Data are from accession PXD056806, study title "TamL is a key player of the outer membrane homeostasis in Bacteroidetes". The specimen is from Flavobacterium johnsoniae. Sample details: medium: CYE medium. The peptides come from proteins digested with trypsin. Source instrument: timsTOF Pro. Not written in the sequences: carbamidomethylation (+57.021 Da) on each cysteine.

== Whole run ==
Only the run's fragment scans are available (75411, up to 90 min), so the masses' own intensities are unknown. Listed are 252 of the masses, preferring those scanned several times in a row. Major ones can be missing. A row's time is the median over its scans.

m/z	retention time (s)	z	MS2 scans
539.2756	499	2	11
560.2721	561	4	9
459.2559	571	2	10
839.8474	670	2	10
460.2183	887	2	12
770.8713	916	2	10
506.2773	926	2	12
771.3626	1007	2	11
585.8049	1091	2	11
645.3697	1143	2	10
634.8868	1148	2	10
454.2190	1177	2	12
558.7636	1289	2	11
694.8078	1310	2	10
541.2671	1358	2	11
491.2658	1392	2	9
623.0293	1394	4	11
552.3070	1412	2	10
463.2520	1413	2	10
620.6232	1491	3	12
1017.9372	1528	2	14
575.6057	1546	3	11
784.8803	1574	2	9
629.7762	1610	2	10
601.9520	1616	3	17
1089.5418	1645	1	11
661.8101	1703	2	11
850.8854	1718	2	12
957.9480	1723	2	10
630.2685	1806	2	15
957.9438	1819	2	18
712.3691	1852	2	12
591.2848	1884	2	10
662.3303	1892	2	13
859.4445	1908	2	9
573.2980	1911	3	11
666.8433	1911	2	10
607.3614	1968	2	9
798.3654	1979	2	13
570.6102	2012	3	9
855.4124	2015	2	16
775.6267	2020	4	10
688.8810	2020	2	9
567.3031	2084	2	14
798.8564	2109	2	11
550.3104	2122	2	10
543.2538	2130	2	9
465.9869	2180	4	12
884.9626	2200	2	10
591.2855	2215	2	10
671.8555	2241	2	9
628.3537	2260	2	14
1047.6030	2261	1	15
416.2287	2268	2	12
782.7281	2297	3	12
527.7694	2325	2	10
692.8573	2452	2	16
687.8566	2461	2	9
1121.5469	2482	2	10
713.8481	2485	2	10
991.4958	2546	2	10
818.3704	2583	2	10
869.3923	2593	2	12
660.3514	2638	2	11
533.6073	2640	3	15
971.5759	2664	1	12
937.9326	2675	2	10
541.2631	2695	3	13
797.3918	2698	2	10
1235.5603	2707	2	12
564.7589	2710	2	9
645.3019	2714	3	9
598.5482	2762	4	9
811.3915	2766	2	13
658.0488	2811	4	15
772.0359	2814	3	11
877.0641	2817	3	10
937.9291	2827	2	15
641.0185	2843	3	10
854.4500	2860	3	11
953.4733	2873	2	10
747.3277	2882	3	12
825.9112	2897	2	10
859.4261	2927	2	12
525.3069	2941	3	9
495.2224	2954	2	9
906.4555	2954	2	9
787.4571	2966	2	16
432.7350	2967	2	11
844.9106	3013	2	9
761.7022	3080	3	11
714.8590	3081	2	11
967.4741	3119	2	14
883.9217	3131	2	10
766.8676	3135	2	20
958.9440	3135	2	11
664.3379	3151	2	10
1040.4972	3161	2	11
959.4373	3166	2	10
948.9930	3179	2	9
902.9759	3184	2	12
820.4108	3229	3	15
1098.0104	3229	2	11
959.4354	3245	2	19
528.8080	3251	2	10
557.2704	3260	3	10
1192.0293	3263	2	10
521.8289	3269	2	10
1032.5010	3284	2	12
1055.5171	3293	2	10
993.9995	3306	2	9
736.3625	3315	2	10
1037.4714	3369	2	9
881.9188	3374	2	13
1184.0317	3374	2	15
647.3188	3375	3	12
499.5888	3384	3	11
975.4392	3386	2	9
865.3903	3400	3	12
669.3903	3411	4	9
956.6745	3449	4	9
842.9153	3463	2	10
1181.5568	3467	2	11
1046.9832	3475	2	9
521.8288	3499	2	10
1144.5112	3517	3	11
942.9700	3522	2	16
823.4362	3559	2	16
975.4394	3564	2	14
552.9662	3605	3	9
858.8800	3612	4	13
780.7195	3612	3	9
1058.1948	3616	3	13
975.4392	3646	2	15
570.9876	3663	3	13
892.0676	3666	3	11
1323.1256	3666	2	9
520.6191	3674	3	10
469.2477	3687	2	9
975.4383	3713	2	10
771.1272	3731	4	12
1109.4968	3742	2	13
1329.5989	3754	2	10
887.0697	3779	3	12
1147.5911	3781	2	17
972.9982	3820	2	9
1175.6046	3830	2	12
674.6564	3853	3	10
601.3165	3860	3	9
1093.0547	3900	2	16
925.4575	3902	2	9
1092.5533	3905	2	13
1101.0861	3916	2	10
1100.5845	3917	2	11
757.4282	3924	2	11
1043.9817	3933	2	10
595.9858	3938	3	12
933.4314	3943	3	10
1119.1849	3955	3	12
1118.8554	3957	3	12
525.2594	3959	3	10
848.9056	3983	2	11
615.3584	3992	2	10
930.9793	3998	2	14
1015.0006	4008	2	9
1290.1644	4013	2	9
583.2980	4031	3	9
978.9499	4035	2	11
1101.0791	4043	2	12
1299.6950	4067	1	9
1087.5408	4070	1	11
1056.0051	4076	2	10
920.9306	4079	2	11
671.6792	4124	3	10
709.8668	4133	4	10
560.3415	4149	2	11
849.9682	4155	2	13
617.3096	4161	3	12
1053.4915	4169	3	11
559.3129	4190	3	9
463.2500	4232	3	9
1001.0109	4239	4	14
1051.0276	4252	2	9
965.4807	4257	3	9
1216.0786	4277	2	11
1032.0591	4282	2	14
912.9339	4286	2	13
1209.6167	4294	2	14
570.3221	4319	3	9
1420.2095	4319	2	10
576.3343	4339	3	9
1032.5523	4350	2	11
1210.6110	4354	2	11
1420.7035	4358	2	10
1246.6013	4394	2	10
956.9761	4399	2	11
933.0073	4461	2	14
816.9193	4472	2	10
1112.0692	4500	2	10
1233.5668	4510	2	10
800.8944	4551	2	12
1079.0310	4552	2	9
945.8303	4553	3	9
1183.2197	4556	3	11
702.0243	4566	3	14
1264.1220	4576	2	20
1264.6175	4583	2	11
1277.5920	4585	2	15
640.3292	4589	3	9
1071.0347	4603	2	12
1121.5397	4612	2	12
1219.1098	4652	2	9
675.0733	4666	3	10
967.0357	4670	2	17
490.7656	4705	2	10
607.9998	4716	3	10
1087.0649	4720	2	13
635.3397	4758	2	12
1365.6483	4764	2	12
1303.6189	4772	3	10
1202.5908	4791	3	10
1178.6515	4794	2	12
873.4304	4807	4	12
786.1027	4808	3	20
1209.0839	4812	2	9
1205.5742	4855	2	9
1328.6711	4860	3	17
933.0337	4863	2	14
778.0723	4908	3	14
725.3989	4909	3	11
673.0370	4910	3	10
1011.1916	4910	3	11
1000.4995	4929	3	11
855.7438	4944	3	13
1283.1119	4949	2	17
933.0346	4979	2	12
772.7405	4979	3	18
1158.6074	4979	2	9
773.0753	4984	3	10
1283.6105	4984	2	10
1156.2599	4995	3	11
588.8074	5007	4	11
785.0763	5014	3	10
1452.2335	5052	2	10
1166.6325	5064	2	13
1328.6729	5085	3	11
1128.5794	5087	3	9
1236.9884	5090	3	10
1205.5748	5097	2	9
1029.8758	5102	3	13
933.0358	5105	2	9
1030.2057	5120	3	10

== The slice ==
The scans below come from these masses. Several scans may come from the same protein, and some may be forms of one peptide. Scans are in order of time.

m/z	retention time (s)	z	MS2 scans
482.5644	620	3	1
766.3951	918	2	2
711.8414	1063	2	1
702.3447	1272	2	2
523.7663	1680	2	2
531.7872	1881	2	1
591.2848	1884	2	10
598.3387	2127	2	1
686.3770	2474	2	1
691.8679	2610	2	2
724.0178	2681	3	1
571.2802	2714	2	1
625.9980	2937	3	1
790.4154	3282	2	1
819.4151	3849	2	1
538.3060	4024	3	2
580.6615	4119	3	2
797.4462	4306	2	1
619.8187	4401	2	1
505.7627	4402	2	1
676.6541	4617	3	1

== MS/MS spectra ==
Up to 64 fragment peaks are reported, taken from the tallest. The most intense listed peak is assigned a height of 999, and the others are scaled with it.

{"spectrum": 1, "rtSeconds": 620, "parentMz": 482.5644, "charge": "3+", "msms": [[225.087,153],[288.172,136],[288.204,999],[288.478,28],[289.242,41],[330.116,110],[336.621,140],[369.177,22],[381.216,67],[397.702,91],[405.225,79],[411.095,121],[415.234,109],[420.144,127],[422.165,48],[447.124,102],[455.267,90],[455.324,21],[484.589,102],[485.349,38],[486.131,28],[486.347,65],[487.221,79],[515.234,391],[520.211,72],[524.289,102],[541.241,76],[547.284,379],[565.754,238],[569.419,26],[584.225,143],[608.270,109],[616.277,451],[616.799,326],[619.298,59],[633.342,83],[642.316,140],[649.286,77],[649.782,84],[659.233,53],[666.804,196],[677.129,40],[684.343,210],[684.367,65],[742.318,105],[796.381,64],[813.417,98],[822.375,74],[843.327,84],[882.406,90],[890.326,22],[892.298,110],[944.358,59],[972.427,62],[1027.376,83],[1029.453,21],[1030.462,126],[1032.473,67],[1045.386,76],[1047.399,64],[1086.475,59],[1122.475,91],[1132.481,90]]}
Fragment annotation: y2 (288.204), y7-H2O^2+ (397.702), y9^2+ (515.234), y5 (547.284), y10^2+ (565.754), y11^2+ (616.277), y12^2+ (666.804), y6 (684.343), y8 (972.427), y9 (1029.453)
Top candidate: LTTTGCQHSGDIR, very high, 99%
Protein: Prokaryotic RING finger family 4 (Fjoh_4747, A5FAM6)

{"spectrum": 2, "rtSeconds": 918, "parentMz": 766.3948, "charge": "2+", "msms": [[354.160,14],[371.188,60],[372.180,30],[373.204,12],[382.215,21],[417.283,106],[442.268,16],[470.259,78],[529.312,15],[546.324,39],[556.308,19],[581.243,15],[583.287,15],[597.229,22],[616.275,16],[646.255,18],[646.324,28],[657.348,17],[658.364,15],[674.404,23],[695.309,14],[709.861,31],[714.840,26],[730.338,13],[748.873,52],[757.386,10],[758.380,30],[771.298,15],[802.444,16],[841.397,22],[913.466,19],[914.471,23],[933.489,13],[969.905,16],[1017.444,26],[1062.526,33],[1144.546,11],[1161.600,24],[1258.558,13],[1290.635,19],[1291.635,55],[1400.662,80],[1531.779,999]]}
Fragment annotation: b3-NH3 (354.160), b3 (371.188), y4 (417.283), a4 (442.268), b4 (470.259), y5 (546.324), b5-H2O (583.287), y6-NH3 (657.348), y12^2+ (709.861), b6 (730.338), parent-H2O^2+ (757.386), y7 (802.444), y8-H2O (913.466), y8-NH3 (914.471), y9 (1062.526), y10-NH3 (1144.546), y10 (1161.600), y11 (1290.635), y12-H2O (1400.662), parent (1531.779)
Top candidate: LQEVMEQQEAAKK, very high, 99%
Protein: Membrane protein insertase YidC (yidC, A5FHA5)

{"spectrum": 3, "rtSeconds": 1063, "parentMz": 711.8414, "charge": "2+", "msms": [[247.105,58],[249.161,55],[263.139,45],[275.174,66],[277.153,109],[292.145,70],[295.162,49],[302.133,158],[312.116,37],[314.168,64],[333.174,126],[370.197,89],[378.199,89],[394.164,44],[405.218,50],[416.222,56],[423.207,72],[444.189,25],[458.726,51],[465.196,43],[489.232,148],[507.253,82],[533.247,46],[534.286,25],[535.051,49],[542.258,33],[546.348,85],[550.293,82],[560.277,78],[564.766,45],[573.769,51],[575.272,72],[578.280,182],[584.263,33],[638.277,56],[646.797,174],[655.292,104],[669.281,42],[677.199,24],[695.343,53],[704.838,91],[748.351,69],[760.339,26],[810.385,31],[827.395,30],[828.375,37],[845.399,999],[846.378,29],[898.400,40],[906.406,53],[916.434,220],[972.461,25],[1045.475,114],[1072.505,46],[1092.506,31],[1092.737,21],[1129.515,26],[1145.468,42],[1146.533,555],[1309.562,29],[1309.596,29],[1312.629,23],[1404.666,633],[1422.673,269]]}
Fragment annotation: a2 (249.161), b2 (277.153), int(TEA) (302.133), y3 (333.174), b3 (378.199), y8^2+ (423.207), y9^2+ (458.726), int(YTEA) (465.196), b4-H2O (489.232), b4 (507.253), y5 (533.247), b5-H2O (560.277), y11-H2O^2+ (564.766), y11^2+ (573.769), b5 (578.280), int(PSQEAA) (584.263), y12-NH3^2+ (646.797), y12^2+ (655.292), y7 (748.351), y8-H2O (827.395), y8-NH3 (828.375), y8 (845.399), y9 (916.434), y10 (1045.475), b10-H2O (1072.505), y11-NH3 (1129.515), y11 (1146.533), y12 (1309.596), parent (1422.673)
Top candidate: IYTEAPSQEAADK, very high, 99%
Protein: Phosphomannomutase (Fjoh_4504, A5FBA9)

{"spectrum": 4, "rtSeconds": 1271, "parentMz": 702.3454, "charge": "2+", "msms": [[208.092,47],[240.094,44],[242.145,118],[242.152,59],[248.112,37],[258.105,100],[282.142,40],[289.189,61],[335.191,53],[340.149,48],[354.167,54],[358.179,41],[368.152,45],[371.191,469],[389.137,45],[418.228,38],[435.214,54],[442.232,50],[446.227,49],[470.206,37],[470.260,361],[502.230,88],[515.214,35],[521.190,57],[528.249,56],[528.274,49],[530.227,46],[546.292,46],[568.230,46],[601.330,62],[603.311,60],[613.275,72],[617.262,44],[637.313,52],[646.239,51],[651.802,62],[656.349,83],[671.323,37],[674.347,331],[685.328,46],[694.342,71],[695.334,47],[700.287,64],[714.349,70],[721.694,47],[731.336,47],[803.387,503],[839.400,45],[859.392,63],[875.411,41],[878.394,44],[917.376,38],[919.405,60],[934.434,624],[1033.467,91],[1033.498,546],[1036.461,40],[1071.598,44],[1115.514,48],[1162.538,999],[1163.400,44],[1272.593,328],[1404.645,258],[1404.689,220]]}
Against scan 2, this peptide measures about 128.10 Da lighter. Recurring here: scan 2's b3 and b4. Moved by the same mass: scan 2's y4 to 289.189 (y3 here), y5 to 418.228 (y4 here), y7 to 674.347 (y6 here), y9 to 934.434 (y8 here), y10 to 1033.498 (y9 here).
Fragment annotation: b2 (242.152), y3 (289.189), b3-NH3 (354.167), b3 (371.191), y4 (418.228), b4 (470.260), y5-H2O (528.274), y5 (546.292), y6-H2O (656.349), y6 (674.347), y7 (803.387), y8 (934.434), y9 (1033.498), b9 (1115.514), y10 (1162.538), y11-H2O (1272.593)
Top candidate: LQEVMEQQEAAK, very high, 99%
Protein: Membrane protein insertase YidC (yidC, A5FHA5)

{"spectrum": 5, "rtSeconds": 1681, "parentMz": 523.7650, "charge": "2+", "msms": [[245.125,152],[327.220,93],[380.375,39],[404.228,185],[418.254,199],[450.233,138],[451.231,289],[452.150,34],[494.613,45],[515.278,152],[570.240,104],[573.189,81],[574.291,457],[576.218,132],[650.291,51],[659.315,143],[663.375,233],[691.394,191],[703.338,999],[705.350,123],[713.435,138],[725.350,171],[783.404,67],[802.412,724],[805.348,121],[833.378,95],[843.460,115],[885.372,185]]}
Fragment annotation: b2 (245.125), y8^2+ (450.233), y5 (574.291), y6 (703.338), y7 (802.412)
Top candidate: FPVEGNEVR, very high, 99%
Protein: Prokaryotic RING finger family 4 (Fjoh_4747, A5FAM6)

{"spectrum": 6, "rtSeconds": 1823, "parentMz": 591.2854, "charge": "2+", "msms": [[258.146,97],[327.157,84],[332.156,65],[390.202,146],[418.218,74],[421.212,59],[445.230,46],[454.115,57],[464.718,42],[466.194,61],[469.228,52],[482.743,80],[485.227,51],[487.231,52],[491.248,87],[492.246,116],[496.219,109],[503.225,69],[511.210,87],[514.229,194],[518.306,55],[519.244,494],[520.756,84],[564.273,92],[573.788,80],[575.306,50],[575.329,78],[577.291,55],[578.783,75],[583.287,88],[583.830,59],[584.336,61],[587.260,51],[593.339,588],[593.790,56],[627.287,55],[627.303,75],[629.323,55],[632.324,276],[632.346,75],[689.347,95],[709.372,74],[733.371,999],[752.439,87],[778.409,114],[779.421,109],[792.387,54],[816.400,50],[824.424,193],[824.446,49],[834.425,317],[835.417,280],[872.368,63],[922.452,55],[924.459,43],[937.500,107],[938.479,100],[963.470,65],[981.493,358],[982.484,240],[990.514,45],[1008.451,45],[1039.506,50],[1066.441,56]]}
Fragment annotation: y2-H2O (258.146), y3 (390.202), int(AFTT) (421.212), int(TTIE) (445.230), y8-NH3^2+ (482.743), y8^2+ (491.248), y4 (519.244), y5 (632.324), y6 (733.371), b7 (792.387), y7-H2O (816.400), y7 (834.425), y8-H2O (963.470), y8 (981.493)
Top candidate: EAFTTIENEK, very high, 99%
Protein: Membrane protein insertase YidC (yidC, A5FHA5)

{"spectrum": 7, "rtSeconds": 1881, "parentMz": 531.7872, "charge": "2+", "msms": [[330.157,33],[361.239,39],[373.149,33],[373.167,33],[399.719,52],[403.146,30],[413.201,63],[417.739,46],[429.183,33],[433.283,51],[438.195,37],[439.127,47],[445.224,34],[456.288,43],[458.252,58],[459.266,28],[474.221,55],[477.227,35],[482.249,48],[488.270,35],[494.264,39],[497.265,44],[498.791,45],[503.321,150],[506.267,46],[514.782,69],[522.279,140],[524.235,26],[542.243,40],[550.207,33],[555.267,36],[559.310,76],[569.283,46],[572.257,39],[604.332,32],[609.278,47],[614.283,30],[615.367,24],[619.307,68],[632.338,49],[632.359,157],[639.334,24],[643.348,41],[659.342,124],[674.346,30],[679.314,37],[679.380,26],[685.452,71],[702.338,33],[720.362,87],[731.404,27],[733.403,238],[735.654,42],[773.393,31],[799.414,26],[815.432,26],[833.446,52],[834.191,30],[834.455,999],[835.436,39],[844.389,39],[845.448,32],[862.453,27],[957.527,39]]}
Fragment annotation: y3 (361.239), b4-H2O (413.201), y8^2+ (417.739), y5 (503.321), b5-H2O (542.243), y6 (632.359), b7 (702.338), y7 (733.403), y8 (834.455)
Top candidate: DITTEAAITK, very high, 99%
Protein: asparaginase (SAMN05444388_101669, A0A1M5H2C4)

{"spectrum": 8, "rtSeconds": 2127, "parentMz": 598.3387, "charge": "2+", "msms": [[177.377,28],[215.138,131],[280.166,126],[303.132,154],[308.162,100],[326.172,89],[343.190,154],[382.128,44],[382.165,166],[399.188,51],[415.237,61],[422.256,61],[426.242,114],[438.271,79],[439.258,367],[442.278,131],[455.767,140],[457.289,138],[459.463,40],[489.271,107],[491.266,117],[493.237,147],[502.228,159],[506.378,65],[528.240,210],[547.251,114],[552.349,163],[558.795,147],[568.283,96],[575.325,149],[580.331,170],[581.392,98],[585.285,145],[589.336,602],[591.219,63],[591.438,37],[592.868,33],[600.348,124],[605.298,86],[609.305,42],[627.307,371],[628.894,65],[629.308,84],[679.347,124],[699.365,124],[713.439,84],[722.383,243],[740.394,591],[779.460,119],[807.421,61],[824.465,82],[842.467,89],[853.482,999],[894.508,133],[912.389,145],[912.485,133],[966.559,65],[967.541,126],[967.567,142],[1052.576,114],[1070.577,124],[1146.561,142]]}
Fragment annotation: int(TI) (215.138), b3-NH3 (326.172), b4-H2O (438.271), b4-NH3 (439.258), y4 (528.240), parent-H2O^2+ (589.336), y5-H2O (609.305), y5 (627.307), y6-H2O (722.383), y6 (740.394), b7-H2O (779.460), y7 (853.482), y8 (966.559)
Top candidate: QTILIVEDHK, very high, 99%
Protein: histidine kinase (Fjoh_4193, A5FC73)

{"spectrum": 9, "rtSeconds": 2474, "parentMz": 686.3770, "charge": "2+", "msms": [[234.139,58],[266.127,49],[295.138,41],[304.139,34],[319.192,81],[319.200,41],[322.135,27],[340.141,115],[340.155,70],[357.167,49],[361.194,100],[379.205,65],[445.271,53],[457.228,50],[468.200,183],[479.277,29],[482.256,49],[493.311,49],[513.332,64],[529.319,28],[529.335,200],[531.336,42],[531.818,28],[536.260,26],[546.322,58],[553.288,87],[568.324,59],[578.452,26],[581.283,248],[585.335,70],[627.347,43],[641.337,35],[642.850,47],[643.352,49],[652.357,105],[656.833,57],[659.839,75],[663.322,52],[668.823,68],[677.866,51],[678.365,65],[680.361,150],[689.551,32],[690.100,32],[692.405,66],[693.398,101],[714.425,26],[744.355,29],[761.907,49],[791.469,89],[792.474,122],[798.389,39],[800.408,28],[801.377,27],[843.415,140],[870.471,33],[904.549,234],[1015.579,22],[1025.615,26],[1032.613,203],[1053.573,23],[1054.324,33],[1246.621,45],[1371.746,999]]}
Fragment annotation: y3 (319.200), b3-H2O (322.135), b3 (340.141), b4 (468.200), y5 (529.335), a5 (553.288), b5 (581.283), y10^2+ (585.335), a6 (652.357), b6-NH3 (663.322), parent-NH3^2+ (677.866), parent-NH3^2+ isotope (678.365), b6 (680.361), y6 (692.405), y7 (791.469), b7 (843.415), y8 (904.549), y9-NH3 (1015.579), y9 (1032.613), b9 (1053.573), parent (1371.746)
Top candidate: AMHQIVYPITAK, very high, 99%
Protein: Membrane protein involved in the export of O-antigen and teichoic acid (SAMN05444388_105172, A0A1M5NYG4)

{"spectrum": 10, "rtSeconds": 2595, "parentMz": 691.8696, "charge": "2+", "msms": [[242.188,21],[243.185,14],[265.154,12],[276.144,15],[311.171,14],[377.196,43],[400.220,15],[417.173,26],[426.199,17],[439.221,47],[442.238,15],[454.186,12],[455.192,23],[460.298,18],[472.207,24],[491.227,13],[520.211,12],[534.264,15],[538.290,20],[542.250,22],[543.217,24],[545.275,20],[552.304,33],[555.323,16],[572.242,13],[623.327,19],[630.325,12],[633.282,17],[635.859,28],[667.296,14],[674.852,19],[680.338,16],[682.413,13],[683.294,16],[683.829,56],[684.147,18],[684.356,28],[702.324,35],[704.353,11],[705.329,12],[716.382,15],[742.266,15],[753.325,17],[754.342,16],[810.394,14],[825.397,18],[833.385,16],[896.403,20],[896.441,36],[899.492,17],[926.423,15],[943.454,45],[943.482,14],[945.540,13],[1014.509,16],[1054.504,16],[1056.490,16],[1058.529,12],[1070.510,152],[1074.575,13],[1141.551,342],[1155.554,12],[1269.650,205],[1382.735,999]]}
Fragment annotation: b2 (242.188), y3 (439.221), b6-NH3 (538.290), y4 (552.304), b6 (555.323), b7 (684.356), y6-H2O (810.394), y9 (1070.510), y10 (1141.551), y11 (1269.650), parent (1382.735)
Top candidate: LKAGANEFLEYK, very high, 99%
Protein: Membrane protein insertase YidC (yidC, A5FHA5)

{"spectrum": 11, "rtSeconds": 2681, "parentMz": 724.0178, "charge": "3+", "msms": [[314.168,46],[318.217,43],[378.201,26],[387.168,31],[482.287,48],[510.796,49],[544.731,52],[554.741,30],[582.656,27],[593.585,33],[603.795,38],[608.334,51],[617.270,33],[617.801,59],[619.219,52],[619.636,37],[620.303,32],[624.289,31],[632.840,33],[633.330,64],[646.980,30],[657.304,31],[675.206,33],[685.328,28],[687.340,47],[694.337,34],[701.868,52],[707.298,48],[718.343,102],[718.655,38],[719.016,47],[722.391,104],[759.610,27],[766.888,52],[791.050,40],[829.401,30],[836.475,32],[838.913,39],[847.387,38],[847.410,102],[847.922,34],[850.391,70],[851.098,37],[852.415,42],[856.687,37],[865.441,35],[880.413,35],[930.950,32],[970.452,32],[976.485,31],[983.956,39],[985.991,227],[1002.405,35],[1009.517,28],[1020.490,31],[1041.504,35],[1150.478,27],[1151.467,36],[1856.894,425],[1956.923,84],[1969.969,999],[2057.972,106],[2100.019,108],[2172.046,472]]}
Fragment annotation: b3 (314.168), y9^2+ (482.287), y10^2+ (510.796), y6 (608.334), y16^3+ (619.636), y12^2+ (632.840), parent-NH3^3+ (718.343), y7 (722.391), y15-NH3^2+ (838.913), y15^2+ (847.410), y17-H2O^2+ (976.485), b17^2+ (983.956), y18-NH3^2+ (1041.504), b9 (1150.478), y16 (1856.894), y17 (1969.969)
Top candidate: AEIYYEHEDGKINYAGLGK, very high, 99%
Protein: Membrane protein insertase YidC (yidC, A5FHA5)

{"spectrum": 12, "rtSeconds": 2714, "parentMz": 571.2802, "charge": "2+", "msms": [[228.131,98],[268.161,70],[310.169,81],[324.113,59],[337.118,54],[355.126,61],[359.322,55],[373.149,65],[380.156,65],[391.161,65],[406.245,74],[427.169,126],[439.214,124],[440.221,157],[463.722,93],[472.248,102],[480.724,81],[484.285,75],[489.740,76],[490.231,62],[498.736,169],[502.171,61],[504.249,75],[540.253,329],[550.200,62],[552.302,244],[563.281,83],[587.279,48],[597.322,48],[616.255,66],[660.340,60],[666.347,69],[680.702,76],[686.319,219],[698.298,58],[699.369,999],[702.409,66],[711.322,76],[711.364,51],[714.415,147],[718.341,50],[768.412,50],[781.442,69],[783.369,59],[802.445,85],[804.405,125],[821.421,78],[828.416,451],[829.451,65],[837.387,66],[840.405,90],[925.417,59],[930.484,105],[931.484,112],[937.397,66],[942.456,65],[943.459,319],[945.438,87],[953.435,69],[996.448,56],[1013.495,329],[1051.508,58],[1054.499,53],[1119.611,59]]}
Fragment annotation: int(NEF-H2O) (373.149), int(NEF) (391.161), y3 (439.214), y8-NH3^2+ (498.736), y4 (552.302), b7-NH3 (686.319), y5 (699.369), y6 (828.416), y7 (942.456), y8 (1013.495)
Top candidate: AGANEFLEYK, very high, 99%
Protein: Membrane protein insertase YidC (yidC, A5FHA5)

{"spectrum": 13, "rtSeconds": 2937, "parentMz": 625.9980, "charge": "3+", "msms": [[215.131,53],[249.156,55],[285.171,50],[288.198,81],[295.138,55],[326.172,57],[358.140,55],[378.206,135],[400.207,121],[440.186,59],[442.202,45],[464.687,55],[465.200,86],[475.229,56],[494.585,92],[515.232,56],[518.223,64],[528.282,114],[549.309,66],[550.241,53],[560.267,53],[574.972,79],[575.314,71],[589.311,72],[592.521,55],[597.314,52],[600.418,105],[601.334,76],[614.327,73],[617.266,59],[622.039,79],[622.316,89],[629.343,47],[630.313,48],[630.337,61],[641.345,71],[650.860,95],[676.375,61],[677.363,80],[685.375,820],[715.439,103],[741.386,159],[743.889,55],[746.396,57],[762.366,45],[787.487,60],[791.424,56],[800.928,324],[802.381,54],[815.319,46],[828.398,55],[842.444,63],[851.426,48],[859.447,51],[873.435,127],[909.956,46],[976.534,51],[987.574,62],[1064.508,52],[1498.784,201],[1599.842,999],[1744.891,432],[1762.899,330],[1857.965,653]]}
Against scan 3, the neutral mass is about 453.30 Da heavier. Recurring here: that scan's b3. Moved by the same mass, divided by the ion's charge: scan 3's y9^2+ to 685.375 (y13^2+ here), y10 to 1498.784 (y14 here), y11 to 1599.842 (y15 here), y12 to 1762.899 (y16 here).
Fragment annotation: a2 (249.156), y2 (288.198), b3 (378.206), int(YTEA) (465.200), y10-NH3^2+ (549.309), b5-H2O (560.267), y5 (600.418), y11^2+ (601.334), y12-NH3^2+ (641.345), y13-H2O^2+ (676.375), y13^2+ (685.375), y6 (715.439), y14-NH3^2+ (741.386), b7 (762.366), y15-H2O^2+ (791.424), b16-H2O^2+ (842.444), b16^2+ (851.426), y16-NH3^2+ (873.435), y14 (1498.784), y15 (1599.842), y16-H2O (1744.891), y16 (1762.899)
Top candidate: IYTEAPSQEAADKLALR, very high, 99%
Protein: Phosphomannomutase (Fjoh_4504, A5FBA9)

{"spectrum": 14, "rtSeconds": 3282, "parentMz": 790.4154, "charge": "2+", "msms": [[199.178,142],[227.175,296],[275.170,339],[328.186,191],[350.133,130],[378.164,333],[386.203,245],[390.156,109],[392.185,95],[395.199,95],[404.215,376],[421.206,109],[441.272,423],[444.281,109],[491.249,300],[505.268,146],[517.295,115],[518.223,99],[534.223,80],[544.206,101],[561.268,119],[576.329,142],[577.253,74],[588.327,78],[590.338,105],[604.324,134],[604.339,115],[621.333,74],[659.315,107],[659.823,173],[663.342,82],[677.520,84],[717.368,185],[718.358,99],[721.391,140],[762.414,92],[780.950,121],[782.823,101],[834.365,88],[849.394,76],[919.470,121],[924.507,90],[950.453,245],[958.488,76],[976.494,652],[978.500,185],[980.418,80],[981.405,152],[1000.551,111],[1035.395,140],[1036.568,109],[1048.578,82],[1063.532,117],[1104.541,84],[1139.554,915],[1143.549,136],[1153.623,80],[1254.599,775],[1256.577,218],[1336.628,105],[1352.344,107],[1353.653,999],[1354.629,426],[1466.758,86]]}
Fragment annotation: a2 (199.178), b2 (227.175), y2 (275.170), int(IVD) (328.186), int(VDY) (378.164), y3-H2O (386.203), y3 (404.215), b4 (441.272), int(IVDY) (491.249), y4 (517.295), y10-H2O^2+ (561.268), y5 (588.327), b5 (604.339), y6 (717.368), b7 (762.414), y8 (919.470), y9-H2O (958.488), y9 (976.494), b10 (1063.532), y10 (1139.554), y11 (1254.599), y12-NH3 (1336.628), y12 (1353.653), y13 (1466.758)
Top candidate: IIVDYGTTEALEQK, very high, 99%
Protein: LysR family transcriptional regulator, cyn operon transcriptional activator (SAMN05444388_101667, A0A1M5H272)

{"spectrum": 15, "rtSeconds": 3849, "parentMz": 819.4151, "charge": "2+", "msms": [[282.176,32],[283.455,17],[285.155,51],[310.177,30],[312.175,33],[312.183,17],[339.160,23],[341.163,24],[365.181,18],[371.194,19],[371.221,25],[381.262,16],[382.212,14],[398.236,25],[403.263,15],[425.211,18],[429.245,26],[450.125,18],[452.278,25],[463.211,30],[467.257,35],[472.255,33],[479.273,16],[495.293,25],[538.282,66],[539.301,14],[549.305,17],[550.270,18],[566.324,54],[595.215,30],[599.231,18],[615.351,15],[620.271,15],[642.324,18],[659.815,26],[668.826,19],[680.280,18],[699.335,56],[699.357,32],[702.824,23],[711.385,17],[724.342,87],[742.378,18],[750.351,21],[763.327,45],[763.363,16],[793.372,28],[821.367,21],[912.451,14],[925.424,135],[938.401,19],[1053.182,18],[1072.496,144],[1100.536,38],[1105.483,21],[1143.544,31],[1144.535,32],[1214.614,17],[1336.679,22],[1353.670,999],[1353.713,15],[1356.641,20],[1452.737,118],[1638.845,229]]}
Fragment annotation: b3 (285.155), y2 (310.177), b4-NH3 (365.181), b4 (382.212), y3 (425.211), y8^2+ (463.211), b5 (495.293), y4 (538.282), b6-NH3 (549.305), b6 (566.324), y12-NH3^2+ (668.826), y6 (724.342), y7-NH3 (821.367), y8 (925.424), y9 (1072.496), b11 (1100.536), y10 (1143.544), y12 (1353.670), y13 (1452.737)
Top candidate: ANVPLAFSNGEIDYK, very high, 99%
Protein: Membrane protein insertase YidC (yidC, A5FHA5)

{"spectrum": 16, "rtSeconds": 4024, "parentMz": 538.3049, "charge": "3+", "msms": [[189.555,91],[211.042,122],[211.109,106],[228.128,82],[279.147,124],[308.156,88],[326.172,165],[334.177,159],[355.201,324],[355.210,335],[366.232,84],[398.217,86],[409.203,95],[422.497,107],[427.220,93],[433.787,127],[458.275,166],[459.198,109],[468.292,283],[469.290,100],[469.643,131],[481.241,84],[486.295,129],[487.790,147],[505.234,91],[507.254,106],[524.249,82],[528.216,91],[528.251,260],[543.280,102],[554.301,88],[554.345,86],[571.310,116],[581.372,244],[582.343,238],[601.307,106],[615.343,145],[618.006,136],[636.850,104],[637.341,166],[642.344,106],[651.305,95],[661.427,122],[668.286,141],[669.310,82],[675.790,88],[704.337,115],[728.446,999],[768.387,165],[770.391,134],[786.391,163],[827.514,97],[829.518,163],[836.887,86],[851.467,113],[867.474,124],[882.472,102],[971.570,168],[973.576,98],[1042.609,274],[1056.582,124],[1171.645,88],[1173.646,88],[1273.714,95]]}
Fragment annotation: b2-NH3 (211.109), int(SVF) (334.177), y3 (355.210), y4 (468.292), y9^2+ (486.295), b5 (571.310), y5 (581.372), y12^2+ (636.850), b6 (642.344), y6 (728.446), b8-H2O (768.387), b8 (786.391), y7 (827.514), y9 (971.570), y10 (1042.609), y11 (1171.645)
Top candidate: VQLTEAGSVFLIHAK, very high, 99%
Protein: LysR family transcriptional regulator, cyn operon transcriptional activator (SAMN05444388_101667, A0A1M5H272)

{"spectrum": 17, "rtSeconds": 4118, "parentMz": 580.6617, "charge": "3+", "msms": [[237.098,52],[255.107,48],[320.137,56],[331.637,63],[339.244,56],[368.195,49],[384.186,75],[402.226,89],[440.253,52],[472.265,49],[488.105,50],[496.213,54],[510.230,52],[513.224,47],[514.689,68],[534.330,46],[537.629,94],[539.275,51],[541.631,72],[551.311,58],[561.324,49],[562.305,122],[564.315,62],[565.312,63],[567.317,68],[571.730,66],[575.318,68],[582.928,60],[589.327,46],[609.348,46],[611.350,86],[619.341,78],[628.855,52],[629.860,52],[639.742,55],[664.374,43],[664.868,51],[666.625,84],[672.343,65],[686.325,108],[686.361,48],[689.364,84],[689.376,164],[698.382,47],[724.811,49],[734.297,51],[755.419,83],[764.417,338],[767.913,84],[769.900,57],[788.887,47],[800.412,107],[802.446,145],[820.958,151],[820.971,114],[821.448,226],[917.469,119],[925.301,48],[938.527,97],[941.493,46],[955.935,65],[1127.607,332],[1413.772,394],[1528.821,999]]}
Fragment annotation: y9^2+ (564.315), int(PLDLQ) (567.317), y10-H2O^2+ (619.341), y5-NH3 (672.343), y5 (689.364), y12-H2O^2+ (698.382), y13-H2O^2+ (755.419), y13^2+ (764.417), y6 (802.446), y14^2+ (820.958), y7 (917.469), b9 (938.527), y9 (1127.607), y12 (1413.772)
Top candidate: VLNSAKPLDLQWDLK, very high, 99%
Protein: Membrane protein insertase YidC (yidC, A5FHA5)

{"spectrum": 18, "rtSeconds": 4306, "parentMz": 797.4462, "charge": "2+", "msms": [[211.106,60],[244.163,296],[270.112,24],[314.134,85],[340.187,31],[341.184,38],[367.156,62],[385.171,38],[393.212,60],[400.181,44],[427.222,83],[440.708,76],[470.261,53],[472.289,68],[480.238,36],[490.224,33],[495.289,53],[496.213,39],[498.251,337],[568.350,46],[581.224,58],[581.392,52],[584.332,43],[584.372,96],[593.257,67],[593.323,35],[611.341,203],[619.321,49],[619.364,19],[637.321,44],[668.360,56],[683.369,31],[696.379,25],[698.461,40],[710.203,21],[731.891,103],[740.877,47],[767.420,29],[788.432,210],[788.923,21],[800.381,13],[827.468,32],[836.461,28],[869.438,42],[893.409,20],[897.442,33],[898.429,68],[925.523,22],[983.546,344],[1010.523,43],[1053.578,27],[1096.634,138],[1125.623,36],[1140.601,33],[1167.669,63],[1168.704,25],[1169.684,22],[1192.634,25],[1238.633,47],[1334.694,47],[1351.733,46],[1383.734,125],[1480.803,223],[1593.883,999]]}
Fragment annotation: y2 (244.163), int(PES) (314.134), b3 (340.187), int(PESA) (385.171), int(LGND) (400.181), b4 (427.222), a5 (470.261), b5-H2O (480.238), b5 (498.251), y11^2+ (584.332), y5 (584.372), b6-H2O (593.323), b6 (611.341), b7 (668.360), y13-H2O^2+ (683.369), y14-H2O^2+ (731.891), parent-H2O^2+ (788.432), parent-NH3^2+ (788.923), a9 (869.438), b9 (897.442), y9 (983.546), b10 (1010.523), y10 (1096.634), y11 (1167.669), y13 (1383.734), y14 (1480.803), parent (1593.883)
Top candidate: LPESALGNDIINIPK, very high, 99%
Protein: Uncharacterized protein (Fjoh_4875, A5FA86)

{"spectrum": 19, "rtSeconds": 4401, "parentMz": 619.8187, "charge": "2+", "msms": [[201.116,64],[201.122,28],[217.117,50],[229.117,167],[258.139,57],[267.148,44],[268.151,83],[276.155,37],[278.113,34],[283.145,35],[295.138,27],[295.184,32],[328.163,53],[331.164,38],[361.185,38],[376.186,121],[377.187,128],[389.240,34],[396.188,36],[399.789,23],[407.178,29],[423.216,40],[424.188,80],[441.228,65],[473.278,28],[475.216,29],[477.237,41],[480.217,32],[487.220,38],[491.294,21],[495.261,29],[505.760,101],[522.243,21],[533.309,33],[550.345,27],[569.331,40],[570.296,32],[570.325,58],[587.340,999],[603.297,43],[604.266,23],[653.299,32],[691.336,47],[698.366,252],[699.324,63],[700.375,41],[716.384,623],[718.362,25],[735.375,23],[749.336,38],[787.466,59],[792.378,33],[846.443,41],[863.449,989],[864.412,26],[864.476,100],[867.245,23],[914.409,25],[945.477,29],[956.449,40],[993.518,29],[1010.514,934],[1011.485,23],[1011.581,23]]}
Fragment annotation: a2 (201.122), b2 (229.117), y2 (276.155), b3 (376.186), y3 (389.240), y7-H2O^2+ (423.216), int(FFE) (424.188), int(FEPT) (475.216), y8^2+ (505.760), y5-H2O (569.331), y5-NH3 (570.325), y5 (587.340), y6-H2O (698.366), y6 (716.384), b6 (749.336), y7 (863.449), b8-H2O (945.477), y8 (1010.514)
Top candidate: DLFFEPTLEK, very high, 99%
Protein: Membrane protein insertase YidC (yidC, A5FHA5)

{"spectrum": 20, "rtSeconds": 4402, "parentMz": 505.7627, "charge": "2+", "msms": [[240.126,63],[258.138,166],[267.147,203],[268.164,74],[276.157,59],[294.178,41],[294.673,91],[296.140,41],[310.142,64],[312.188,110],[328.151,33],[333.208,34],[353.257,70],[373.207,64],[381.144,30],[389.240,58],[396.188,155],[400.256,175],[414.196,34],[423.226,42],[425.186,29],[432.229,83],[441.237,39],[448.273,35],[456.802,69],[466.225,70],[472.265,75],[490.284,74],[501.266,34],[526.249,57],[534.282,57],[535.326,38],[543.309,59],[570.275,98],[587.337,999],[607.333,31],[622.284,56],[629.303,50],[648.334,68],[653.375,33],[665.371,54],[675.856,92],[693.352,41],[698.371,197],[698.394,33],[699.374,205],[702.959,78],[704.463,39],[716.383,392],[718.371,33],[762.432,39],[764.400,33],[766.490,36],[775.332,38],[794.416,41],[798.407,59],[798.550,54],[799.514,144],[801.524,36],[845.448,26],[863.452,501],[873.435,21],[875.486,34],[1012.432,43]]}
Compared with scan 19, the neutral mass is about 228.11 Da lighter. Recurring here: that scan's y2, y3, y5, y6 and y7.
Fragment annotation: a2 (267.147), y2 (276.157), y5^2+ (294.178), int(EPT-H2O) (310.142), int(EPT) (328.151), y3 (389.240), a3 (396.188), y7-H2O^2+ (423.226), y7^2+ (432.229), int(EPTL) (441.237), y4 (490.284), y5 (587.337), b5 (622.284), y6-H2O (698.371), y6 (716.383), y7-H2O (845.448), y7 (863.452)
Top candidate: FFEPTLEK, very high, 99%
Protein: Membrane protein insertase YidC (yidC, A5FHA5)

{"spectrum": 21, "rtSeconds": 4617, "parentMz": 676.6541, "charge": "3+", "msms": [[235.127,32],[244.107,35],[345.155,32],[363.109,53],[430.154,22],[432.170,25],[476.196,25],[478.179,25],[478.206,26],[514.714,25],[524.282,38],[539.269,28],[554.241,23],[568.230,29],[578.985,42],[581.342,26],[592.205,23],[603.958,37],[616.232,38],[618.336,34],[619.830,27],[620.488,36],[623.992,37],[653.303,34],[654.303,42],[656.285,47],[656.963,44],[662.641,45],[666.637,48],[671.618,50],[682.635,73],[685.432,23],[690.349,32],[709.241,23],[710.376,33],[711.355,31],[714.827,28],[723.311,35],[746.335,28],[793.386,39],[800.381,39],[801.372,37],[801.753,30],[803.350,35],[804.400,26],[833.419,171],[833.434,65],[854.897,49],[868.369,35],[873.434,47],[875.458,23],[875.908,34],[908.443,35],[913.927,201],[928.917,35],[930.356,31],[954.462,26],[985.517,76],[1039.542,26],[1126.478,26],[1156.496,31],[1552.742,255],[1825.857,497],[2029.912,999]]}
Fragment annotation: b3 (363.109), b4 (476.196), y10^2+ (618.336), y14^2+ (833.419), b8 (930.356), y8 (985.517), b10 (1156.496), y13 (1552.742), y15 (1825.857)
Top candidate: AMCLSDDHILWFGTFSK, high, 90%
Protein: histidine kinase (Fjoh_4193, A5FC73)

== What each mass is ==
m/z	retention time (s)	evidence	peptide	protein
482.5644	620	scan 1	LTTTGCQHSGDIR	Prokaryotic RING finger family 4 (A5FAM6)
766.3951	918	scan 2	LQEVMEQQEAAKK	yidC
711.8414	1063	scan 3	IYTEAPSQEAADK	Phosphomannomutase (A5FBA9)
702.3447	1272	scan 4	LQEVMEQQEAAK	yidC
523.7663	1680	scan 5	FPVEGNEVR	Prokaryotic RING finger family 4 (A5FAM6)
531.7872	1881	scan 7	DITTEAAITK	asparaginase (A0A1M5H2C4)
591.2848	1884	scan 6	EAFTTIENEK	yidC
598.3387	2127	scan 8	QTILIVEDHK	histidine kinase (A5FC73)
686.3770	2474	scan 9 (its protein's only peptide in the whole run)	AMHQIVYPITAK	Membrane protein involved in the export of O-antigen and teichoic acid (A0A1M5NYG4) (rests on one peptide)
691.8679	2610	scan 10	LKAGANEFLEYK	yidC
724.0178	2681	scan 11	AEIYYEHEDGKINYAGLGK	yidC
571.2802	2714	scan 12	AGANEFLEYK	yidC
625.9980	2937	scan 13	IYTEAPSQEAADKLALR	Phosphomannomutase (A5FBA9)
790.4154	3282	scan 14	IIVDYGTTEALEQK	LysR family transcriptional regulator, cyn operon transcriptional activator (A0A1M5H272)
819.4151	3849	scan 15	ANVPLAFSNGEIDYK	yidC
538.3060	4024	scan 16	VQLTEAGSVFLIHAK	LysR family transcriptional regulator, cyn operon transcriptional activator (A0A1M5H272)
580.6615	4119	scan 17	VLNSAKPLDLQWDLK	yidC
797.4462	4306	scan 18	LPESALGNDIINIPK	Uncharacterized protein (A5FA86)
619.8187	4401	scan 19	DLFFEPTLEK	yidC
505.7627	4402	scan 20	FFEPTLEK	yidC
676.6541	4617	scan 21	AMCLSDDHILWFGTFSK	histidine kinase (A5FC73)

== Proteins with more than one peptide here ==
- Scans 1 and 5: 2 peptides of Prokaryotic RING finger family 4 (Fjoh_4747, A5FAM6). These scans cover residues 520-528 and 564-576 of its 746 residues.
- Scans 2, 4, 6, 10, 11, 12, 15, 17, 19 and 20: 10 peptides of Membrane protein insertase YidC (yidC, A5FHA5). These scans cover residues 95-104, 161-170, 181-192, 214-228, 243-261, 316-330 and 618-630 of its 636 residues.
- Scans 3 and 13: 2 peptides of Phosphomannomutase (Fjoh_4504, A5FBA9). These scans cover residues 435-451 of its 462 residues.
- Scans 8 and 21: 2 peptides of histidine kinase (Fjoh_4193, A5FC73). These scans cover residues 441-457 and 1145-1154 of its 1400 residues.
- Scans 14 and 16: 2 peptides of LysR family transcriptional regulator, cyn operon transcriptional activator (SAMN05444388_101667, A0A1M5H272). These scans cover residues 55-69 and 121-134 of its 293 residues.